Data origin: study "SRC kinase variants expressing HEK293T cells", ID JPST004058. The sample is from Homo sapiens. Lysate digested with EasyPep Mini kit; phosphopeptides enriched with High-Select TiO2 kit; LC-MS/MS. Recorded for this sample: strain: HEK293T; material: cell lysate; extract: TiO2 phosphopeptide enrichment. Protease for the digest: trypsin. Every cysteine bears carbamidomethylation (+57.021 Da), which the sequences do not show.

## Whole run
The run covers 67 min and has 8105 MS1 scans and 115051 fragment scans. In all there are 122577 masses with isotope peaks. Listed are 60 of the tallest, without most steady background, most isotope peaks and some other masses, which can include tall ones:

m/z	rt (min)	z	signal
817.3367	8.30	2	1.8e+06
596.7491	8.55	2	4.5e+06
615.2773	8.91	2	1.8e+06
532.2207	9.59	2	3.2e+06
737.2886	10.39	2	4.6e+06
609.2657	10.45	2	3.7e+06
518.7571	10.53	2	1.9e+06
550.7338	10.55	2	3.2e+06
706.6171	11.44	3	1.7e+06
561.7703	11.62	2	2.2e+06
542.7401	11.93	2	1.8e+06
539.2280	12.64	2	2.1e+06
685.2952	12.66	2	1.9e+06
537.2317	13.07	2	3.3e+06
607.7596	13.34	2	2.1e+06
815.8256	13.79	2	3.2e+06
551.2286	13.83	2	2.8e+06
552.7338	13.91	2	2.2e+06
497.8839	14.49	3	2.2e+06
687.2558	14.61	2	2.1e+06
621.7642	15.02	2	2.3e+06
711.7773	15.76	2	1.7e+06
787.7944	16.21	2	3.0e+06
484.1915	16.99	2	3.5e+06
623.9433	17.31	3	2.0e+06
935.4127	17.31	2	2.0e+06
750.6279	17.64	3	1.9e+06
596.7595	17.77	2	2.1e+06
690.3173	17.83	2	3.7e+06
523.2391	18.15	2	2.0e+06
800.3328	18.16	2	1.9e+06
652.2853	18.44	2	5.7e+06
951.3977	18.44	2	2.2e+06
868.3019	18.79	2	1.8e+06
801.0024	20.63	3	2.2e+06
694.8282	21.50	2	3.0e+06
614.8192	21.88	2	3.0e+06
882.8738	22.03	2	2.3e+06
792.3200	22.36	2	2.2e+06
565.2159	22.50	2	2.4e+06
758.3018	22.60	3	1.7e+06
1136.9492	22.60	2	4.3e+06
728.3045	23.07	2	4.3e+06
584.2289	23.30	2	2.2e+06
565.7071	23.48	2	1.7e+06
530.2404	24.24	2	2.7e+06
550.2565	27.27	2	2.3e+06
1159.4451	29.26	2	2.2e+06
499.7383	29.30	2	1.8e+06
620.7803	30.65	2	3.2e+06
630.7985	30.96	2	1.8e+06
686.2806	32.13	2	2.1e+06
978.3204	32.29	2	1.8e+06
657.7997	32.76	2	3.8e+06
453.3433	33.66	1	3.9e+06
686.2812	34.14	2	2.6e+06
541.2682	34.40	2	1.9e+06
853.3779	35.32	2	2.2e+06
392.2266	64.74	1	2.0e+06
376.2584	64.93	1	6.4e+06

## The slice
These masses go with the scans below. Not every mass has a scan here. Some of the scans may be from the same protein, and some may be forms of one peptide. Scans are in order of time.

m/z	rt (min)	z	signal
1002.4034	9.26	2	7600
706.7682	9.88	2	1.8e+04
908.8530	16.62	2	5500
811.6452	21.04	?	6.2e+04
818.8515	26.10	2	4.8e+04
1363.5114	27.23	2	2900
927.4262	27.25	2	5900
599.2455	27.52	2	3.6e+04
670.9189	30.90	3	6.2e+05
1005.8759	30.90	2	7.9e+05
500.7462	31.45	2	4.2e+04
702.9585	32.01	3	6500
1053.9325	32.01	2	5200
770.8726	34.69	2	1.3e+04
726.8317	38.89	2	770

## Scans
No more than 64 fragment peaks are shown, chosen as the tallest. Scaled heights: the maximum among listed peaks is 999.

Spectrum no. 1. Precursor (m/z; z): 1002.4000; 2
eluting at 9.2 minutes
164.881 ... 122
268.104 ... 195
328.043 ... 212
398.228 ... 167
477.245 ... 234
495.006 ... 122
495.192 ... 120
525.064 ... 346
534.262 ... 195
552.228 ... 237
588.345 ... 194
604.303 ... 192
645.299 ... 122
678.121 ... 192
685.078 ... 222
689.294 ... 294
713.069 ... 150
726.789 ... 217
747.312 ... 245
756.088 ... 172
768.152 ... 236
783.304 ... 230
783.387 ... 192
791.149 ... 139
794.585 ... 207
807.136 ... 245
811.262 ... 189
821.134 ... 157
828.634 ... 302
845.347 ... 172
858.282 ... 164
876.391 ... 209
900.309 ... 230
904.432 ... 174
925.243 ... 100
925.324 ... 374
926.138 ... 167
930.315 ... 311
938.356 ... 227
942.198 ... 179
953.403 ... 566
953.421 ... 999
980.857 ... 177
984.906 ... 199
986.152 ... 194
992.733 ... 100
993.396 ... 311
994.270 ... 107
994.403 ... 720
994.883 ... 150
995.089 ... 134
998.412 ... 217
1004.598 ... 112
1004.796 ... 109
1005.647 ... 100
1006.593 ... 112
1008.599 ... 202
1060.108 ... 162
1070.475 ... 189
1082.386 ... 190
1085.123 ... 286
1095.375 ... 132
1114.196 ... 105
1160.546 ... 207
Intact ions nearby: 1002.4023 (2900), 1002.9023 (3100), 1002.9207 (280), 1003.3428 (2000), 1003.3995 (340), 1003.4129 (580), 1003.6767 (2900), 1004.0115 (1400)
Suggested sequence: KQS(ph)AGPNS(ph)PTGGGGGGGSGGTR (80%); else KQS(ph)AGPNSPT(ph)GGGGGGGSGGTR (5%)
Localization is not certain.
Matched peaks, assuming the first: 477.245 -> y5; 495.192 -> b4; 534.262 -> y6; 552.228 -> b5; 726.789 -> y17(2+); 876.391 -> y12; 930.315 -> b8; 938.356 -> y21(2+); 953.421 -> p-98(2+); 993.396 -> p-18(2+)

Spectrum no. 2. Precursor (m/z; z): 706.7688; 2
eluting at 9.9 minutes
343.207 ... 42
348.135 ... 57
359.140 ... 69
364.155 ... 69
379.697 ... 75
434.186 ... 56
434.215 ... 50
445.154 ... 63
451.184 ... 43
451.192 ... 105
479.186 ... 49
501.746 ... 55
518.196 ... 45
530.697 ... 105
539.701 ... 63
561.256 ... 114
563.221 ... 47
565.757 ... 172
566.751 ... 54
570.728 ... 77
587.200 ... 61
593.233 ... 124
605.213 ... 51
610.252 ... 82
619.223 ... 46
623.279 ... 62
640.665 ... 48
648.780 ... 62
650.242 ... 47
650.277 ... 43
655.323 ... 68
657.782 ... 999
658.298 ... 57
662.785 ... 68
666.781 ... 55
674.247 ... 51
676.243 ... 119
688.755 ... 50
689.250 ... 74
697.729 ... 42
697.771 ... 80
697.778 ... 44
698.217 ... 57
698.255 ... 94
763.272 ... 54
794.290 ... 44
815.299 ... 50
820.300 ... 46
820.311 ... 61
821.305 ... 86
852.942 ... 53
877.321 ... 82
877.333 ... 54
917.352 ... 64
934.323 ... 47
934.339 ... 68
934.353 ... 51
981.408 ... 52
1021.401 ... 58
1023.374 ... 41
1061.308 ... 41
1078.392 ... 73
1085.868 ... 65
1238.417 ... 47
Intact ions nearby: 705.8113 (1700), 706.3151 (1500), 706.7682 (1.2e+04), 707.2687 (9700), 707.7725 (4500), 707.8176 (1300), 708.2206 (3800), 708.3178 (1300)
Suggested sequence: GGGYGSGGGSGGY(ph)GSR (95%)
Matched peaks: 451.192 -> a6; 479.186 -> b6; 518.196 -> b7-18; 530.697 -> y12-18(2+); 539.701 -> y12(2+); 593.233 -> b8; 619.223 -> y5; 650.242 -> b9; 657.782 -> p-98(2+); 676.243 -> y6; 697.771 -> p-18(2+); 698.255 -> p-17(2+); 763.272 -> y7; 820.300 -> y8; 877.321 -> y9; 934.339 -> y10; 1078.392 -> y12; 1238.417 -> b15

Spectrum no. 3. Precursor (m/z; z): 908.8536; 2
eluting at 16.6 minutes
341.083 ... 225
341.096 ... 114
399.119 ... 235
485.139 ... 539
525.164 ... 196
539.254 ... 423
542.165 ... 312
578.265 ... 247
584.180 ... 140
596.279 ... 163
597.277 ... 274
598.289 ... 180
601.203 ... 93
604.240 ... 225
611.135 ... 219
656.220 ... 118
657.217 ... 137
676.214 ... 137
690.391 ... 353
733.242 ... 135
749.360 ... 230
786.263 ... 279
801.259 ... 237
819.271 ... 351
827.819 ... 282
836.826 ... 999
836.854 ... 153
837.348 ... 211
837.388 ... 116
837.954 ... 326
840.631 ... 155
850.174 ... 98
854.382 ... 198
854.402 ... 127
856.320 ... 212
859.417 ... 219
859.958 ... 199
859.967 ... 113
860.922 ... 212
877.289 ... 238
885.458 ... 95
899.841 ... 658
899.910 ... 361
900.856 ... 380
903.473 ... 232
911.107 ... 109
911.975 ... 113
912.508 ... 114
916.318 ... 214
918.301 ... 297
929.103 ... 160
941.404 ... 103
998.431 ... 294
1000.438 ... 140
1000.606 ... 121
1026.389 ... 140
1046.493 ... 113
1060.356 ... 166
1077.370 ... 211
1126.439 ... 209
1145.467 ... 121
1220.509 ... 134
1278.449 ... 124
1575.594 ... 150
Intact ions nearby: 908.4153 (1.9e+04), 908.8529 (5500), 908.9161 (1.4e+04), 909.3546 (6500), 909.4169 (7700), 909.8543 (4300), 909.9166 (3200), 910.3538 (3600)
Suggested sequence: GSPY(ph)GGGYGSGGGSGGYGSR (85%); else GSPYGGGY(ph)GSGGGSGGYGSR (10%)
Localization is not certain.
Matched peaks, assuming the first: 485.139 -> b4; 539.254 -> y5; 542.165 -> b5; 578.265 -> y6-18; 596.279 -> y6; 656.220 -> b7; 801.259 -> b8-18; 819.271 -> b8; 827.819 -> y18-18(2+); 836.826 -> y18(2+); 837.348 -> y10-17; 854.382 -> y10; 899.841 -> p-18(2+); 941.404 -> y11; 998.431 -> y12; 1077.370 -> b12; 1278.449 -> b15; 1575.594 -> y17

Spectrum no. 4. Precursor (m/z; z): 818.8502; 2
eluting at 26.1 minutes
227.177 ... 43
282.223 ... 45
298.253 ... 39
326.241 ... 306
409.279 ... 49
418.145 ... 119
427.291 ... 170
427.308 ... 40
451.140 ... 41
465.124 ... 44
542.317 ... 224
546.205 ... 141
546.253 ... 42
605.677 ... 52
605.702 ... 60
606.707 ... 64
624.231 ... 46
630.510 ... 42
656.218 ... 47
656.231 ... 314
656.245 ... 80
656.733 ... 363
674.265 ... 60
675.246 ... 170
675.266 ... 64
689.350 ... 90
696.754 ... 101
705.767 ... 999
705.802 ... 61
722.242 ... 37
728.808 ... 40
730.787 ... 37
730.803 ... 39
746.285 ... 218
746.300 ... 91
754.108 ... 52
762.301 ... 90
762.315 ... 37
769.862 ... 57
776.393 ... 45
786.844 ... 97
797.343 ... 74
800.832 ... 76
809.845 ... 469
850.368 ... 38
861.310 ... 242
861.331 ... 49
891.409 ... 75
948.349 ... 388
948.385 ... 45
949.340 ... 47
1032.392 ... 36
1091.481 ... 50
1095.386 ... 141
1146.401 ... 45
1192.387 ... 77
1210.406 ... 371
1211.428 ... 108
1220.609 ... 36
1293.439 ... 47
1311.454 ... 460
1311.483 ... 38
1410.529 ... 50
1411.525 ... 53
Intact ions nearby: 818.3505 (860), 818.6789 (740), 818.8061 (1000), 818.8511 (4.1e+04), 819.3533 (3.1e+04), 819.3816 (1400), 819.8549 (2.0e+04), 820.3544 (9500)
Suggested sequence: LLVTDM(ox)SDAEQY(ph)R (99%)
Matched peaks: 227.177 -> b2; 298.253 -> a3; 326.241 -> b3; 409.279 -> b4-18; 418.145 -> y2; 427.291 -> b4; 465.124 -> int DM(ox)SD; 542.317 -> b5; 546.205 -> y3; 605.702 -> y9(2+); 624.231 -> y10-64(2+); 656.231 -> y10(2+); 656.733 -> y10(2+) iso1; 675.246 -> y4; 689.350 -> b6; 696.754 -> y11-18(2+); 705.767 -> y11(2+); 746.285 -> y5; 762.301 -> y12(2+); 769.862 -> p-98(2+); 776.393 -> b7; 786.844 -> p-64(2+); 809.845 -> p-18(2+); 861.310 -> y6; 891.409 -> b8; 948.349 -> y7; 1091.481 -> b10; 1095.386 -> y8; 1146.401 -> y9-64; 1192.387 -> y9-18; 1210.406 -> y9; 1293.439 -> y10-18; 1311.454 -> y10; 1410.529 -> y11; 1411.525 -> y11 iso1

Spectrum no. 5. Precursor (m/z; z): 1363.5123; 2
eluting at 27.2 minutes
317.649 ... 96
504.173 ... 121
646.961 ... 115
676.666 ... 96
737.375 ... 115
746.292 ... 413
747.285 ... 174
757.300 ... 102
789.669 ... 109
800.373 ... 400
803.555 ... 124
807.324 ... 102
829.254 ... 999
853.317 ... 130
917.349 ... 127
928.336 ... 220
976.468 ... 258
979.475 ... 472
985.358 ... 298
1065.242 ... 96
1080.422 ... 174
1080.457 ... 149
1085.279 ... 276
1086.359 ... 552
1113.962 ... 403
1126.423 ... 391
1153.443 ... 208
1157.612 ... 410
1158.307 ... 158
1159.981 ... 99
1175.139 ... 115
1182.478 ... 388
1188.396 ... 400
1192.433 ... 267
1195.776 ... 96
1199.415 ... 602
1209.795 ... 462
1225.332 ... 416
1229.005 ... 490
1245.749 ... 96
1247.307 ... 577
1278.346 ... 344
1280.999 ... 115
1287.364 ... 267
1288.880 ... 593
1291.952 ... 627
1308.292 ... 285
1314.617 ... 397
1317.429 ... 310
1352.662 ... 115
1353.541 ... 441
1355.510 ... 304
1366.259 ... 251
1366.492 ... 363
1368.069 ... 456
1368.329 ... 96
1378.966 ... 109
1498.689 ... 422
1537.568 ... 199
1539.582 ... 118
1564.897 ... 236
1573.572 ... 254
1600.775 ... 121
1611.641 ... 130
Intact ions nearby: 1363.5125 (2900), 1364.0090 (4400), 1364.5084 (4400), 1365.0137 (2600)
Suggested sequence: GSYGGGDGGYNGFGGDGGNYGGGPGY(ph)SSR (45%); else GSYGGGDGGYNGFGGDGGNYGGGPGYSS(ph)R (5%); else GSYGGGDGGYNGFGGDGGNYGGGPGYS(ph)SR (5%)
Localization is not certain.
Matched peaks, assuming the first: 746.292 -> y6; 853.317 -> b10-18; 917.349 -> y9; 985.358 -> b11; 1080.422 -> y10; 1537.568 -> y16

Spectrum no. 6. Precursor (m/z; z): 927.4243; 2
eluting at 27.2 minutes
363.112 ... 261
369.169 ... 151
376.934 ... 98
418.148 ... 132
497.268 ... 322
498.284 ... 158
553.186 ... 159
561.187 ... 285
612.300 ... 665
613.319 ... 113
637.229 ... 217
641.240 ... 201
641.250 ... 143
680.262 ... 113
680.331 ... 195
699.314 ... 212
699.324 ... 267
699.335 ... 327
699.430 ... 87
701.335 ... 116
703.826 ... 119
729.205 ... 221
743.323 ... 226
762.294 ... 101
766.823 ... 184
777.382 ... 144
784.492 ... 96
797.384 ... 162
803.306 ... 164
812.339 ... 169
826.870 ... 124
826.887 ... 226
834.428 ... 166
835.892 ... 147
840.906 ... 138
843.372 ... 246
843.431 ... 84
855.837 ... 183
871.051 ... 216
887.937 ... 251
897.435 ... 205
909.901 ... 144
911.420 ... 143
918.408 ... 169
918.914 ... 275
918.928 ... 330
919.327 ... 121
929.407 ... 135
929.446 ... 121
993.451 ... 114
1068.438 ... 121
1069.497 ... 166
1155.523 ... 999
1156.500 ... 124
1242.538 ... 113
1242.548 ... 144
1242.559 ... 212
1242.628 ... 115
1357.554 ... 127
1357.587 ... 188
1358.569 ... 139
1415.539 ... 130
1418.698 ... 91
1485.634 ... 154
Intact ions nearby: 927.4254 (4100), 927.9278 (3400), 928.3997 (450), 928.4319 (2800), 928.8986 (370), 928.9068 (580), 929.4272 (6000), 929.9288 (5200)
Suggested sequence: SPLAQDSPSQGSPALY(ph)R (90%)
Matched peaks: 418.148 -> y2; 497.268 -> b5; 612.300 -> b6; 699.324 -> y5; 699.335 -> b7; 743.323 -> y13(2+); 826.870 -> y15-17(2+); 843.372 -> y7; 918.408 -> p-18(2+); 918.914 -> p-17(2+); 993.451 -> b10-18; 1155.523 -> b12; 1242.548 -> y11; 1357.587 -> y12; 1418.698 -> b15-18; 1485.634 -> y13

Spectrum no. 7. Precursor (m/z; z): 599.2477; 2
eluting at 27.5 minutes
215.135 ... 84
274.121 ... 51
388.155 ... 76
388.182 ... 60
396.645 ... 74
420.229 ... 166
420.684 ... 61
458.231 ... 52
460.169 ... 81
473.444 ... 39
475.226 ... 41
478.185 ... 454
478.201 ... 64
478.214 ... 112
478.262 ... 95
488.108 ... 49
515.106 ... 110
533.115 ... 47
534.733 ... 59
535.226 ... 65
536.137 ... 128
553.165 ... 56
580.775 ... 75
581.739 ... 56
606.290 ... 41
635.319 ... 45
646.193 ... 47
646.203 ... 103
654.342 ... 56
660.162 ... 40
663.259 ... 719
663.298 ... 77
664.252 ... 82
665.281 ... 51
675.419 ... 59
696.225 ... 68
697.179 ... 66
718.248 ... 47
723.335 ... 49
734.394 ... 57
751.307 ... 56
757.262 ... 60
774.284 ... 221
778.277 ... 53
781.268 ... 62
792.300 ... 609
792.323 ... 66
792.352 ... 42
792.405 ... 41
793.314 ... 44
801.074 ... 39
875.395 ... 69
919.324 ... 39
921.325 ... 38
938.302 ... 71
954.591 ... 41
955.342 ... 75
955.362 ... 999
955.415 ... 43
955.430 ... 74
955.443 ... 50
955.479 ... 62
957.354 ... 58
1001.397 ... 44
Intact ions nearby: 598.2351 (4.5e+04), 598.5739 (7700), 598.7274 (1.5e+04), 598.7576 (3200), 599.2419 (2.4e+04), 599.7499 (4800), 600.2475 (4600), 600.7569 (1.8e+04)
Suggested sequence: ELYEY(ph)CIK (99%)
Matched peaks: 215.135 -> a2; 274.121 -> int CI; 388.182 -> b3-18; 420.229 -> y3; 478.185 -> y6(2+); 533.115 -> int EY(ph)C; 534.733 -> y7(2+); 646.193 -> int EY(ph)CI; 663.259 -> y4; 774.284 -> y5-18; 778.277 -> b5; 792.300 -> y5; 938.302 -> b6; 955.362 -> y6

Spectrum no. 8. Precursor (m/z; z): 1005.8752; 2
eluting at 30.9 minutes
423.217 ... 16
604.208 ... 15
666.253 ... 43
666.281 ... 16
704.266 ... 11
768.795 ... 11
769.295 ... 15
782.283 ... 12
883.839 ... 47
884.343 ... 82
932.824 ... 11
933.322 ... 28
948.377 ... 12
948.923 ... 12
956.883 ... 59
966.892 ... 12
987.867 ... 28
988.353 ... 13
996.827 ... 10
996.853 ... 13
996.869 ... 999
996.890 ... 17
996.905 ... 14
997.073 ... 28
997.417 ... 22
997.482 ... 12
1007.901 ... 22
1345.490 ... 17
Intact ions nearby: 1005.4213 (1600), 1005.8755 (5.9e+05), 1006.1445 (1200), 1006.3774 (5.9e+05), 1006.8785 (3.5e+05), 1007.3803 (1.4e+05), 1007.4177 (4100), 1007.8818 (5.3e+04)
Suggested sequence: EDTEEY(ph)NLRDY(ph)FEK (90%)
Matched peaks: 423.217 -> y3; 604.208 -> b5; 666.253 -> y4; 704.266 -> y9(2+); 768.795 -> y10(2+); 769.295 -> y10(2+) iso1; 883.839 -> y12(2+); 884.343 -> y12(2+) iso1; 932.824 -> b13(2+); 956.883 -> p-98(2+); 996.869 -> p-18(2+); 1345.490 -> b10

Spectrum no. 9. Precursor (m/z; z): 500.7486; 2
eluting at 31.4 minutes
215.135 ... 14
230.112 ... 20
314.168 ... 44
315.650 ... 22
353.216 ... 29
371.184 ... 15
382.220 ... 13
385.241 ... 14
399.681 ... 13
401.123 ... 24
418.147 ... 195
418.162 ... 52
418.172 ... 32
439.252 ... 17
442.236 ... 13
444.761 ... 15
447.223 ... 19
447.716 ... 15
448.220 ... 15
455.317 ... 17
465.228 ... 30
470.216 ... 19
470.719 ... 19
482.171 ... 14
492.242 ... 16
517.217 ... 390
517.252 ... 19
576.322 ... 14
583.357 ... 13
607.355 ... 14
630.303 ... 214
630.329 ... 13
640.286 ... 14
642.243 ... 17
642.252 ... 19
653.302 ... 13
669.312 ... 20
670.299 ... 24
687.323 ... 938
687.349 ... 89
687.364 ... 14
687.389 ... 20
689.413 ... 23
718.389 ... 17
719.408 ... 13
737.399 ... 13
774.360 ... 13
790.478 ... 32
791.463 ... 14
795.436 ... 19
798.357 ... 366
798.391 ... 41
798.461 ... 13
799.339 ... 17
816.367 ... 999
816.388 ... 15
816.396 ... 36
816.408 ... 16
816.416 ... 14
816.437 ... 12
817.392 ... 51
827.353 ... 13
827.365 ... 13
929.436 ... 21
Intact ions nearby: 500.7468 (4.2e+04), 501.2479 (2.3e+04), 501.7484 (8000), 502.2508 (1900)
Suggested sequence: ALEGLVY(ph)R (99%)
Matched peaks: 314.168 -> b3; 315.650 -> y4(2+); 399.681 -> y6-18(2+); 401.123 -> y2-17; 418.147 -> y2; 465.228 -> y7(2+); 492.242 -> p-17(2+); 517.217 -> y3; 630.303 -> y4; 670.299 -> y5-17; 687.323 -> y5; 798.357 -> y6-18; 799.339 -> y6-17; 816.367 -> y6; 929.436 -> y7

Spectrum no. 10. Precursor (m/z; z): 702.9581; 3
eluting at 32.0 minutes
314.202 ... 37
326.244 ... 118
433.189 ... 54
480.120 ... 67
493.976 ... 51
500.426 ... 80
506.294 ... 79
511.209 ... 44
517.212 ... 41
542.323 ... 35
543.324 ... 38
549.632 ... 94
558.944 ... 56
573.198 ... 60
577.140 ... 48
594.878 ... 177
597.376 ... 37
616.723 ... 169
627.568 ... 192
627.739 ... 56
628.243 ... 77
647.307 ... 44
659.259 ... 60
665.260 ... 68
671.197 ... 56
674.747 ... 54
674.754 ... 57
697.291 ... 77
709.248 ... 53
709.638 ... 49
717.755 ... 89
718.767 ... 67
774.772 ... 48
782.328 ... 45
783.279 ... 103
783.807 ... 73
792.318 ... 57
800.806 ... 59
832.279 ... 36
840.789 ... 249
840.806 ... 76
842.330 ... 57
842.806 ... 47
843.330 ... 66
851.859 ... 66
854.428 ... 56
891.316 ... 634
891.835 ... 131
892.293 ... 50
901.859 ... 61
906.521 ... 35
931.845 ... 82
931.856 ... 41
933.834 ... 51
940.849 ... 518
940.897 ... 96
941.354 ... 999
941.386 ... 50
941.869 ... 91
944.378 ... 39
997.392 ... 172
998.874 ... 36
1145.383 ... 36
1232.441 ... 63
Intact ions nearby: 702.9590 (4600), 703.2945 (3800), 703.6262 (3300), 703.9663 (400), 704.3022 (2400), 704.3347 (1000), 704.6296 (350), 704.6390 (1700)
Against scan 4, the neutral mass is about 470.17 Da heavier. Recurring here: that scan's b3 and b5. Shifted by that mass, divided by the ion's charge: scan 4's y9(2+) to 840.789 (y12(2+) here), y10(2+) to 891.316 (y13(2+) here), y11(2+) to 940.849 (y14(2+) here), y12(2+) to 997.392 (y15(2+) here).
Suggested sequence: LLVTDMSDAEQY(ph)RSY(ph)R (85%)
Matched peaks: 326.244 -> b3; 542.323 -> b5; 616.723 -> y8(2+); 627.568 -> y14(3+); 665.260 -> y15(3+); 697.291 -> p-17(3+); 709.248 -> y10-17(2+); 717.755 -> y10(2+); 774.772 -> y11-17(2+); 783.279 -> y11(2+); 832.279 -> y12-17(2+); 840.789 -> y12(2+); 891.316 -> y13(2+); 931.845 -> y14-18(2+); 940.849 -> y14(2+); 941.354 -> y14(2+) iso1; 997.392 -> y15(2+); 1232.441 -> y8

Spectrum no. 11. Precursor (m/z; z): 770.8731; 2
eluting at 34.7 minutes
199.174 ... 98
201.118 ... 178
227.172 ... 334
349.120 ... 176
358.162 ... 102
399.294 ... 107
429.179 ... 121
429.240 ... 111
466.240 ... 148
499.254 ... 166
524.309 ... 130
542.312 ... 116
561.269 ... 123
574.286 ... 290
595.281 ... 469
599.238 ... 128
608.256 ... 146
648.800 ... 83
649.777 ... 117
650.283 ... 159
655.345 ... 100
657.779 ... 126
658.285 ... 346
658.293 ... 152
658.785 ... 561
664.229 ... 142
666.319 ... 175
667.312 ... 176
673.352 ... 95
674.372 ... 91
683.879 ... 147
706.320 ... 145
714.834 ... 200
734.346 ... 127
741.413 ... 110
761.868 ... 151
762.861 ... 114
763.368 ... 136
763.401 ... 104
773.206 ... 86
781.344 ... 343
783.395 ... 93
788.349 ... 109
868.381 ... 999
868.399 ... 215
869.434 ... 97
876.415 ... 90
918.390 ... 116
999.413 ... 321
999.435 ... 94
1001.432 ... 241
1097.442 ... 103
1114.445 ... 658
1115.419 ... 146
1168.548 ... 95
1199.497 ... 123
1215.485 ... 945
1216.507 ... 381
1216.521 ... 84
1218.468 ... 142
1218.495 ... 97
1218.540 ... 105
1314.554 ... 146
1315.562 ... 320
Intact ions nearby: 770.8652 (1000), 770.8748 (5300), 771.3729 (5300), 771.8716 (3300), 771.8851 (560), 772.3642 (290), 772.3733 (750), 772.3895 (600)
Against scan 4, the neutral mass is about 95.95 Da lighter. Shared peaks include that scan's b2 and b5. Shifted by that mass, divided by the ion's charge: scan 4's y8 to 999.413, y9 to 1114.445, y10 to 1215.485, y10(2+) to 608.256, y11 to 1314.554.
Suggested sequence: LLVTDMSDAEQYR (99%)
Matched peaks: 227.172 -> b2; 466.240 -> y3; 524.309 -> b5-18; 542.312 -> b5; 595.281 -> y4; 599.238 -> y10-18(2+); 608.256 -> y10(2+); 655.345 -> b6-18; 657.779 -> y11(2+); 666.319 -> y5; 673.352 -> b6; 761.868 -> p-18(2+); 781.344 -> y6; 868.381 -> y7; 999.413 -> y8; 1114.445 -> y9; 1215.485 -> y10; 1314.554 -> y11

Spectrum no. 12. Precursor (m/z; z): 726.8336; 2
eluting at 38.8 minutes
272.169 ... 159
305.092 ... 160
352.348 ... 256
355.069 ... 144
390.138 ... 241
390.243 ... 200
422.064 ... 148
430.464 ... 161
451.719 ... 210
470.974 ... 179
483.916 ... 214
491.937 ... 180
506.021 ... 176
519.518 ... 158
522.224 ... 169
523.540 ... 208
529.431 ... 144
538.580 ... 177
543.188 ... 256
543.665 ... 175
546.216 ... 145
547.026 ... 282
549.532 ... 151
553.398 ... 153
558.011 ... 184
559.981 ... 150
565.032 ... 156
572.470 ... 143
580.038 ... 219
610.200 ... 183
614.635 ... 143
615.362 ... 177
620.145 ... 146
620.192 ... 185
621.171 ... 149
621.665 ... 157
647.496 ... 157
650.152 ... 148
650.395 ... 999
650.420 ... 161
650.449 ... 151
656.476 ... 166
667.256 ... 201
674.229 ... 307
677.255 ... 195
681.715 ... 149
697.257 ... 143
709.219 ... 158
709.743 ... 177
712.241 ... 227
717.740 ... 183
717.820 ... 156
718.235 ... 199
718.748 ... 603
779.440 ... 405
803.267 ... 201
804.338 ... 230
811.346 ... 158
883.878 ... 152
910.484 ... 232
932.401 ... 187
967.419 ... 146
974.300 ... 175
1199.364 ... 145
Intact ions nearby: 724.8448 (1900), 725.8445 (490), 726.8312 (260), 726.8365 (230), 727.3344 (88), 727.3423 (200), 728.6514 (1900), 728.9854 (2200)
Suggested sequence: Y(ph)LGEMEPPALPR (90%)
Matched peaks: 272.169 -> y2; 543.188 -> b4; 650.395 -> y6; 674.229 -> b5; 717.820 -> p-18(2+); 779.440 -> y7; 803.267 -> b6; 910.484 -> y8

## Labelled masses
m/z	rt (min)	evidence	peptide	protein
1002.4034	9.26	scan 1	KQS(ph)AGPNS(ph)PTGGGGGGGSGGTR (site uncertain)	ZSWIM8
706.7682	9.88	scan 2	GGGYGSGGGSGGY(ph)GSR	HNRNPA3
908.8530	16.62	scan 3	GSPY(ph)GGGYGSGGGSGGYGSR (site uncertain)	HNRNPA3
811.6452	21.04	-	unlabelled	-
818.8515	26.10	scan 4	LLVTDM(ox)SDAEQY(ph)R	HAT1
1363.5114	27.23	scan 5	GSYGGGDGGYNGFGGDGGNYGGGPGY(ph)SSR (only a guess)	HNRNPA3, if the peptide is right
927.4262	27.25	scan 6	SPLAQDSPSQGSPALY(ph)R	CDCA2
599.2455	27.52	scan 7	ELYEY(ph)CIK	BUD31
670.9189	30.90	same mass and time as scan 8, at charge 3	EDTEEY(ph)NLRDY(ph)FEK	HNRNPA3
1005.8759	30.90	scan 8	EDTEEY(ph)NLRDY(ph)FEK	HNRNPA3
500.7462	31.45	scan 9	ALEGLVY(ph)R	TELO2
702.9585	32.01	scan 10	LLVTDMSDAEQY(ph)RSY(ph)R	HAT1
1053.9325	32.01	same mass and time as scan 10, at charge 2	LLVTDMSDAEQY(ph)RSY(ph)R	HAT1
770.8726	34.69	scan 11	LLVTDMSDAEQYR	HAT1
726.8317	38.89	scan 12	Y(ph)LGEMEPPALPR	TELO2

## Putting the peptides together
- Scans 2, 3 and 8: 3 peptides of Heterogeneous nuclear ribonucleoprotein A3 (HNRNPA3, P51991). These scans cover residues 135-148 and 357-376 of its 378 residues. Scan 5 may belong here too.
- Scans 4, 10 and 11: 2 peptides of Histone acetyltransferase type B catalytic subunit (HAT1, O14929). These scans cover residues 337-352 of its 419 residues.
- Scans 9 and 12: 2 peptides of Telomere length regulation protein TEL2 homolog (TELO2, Q9Y4R8). These scans cover residues 38-49 and 537-544 of its 837 residues.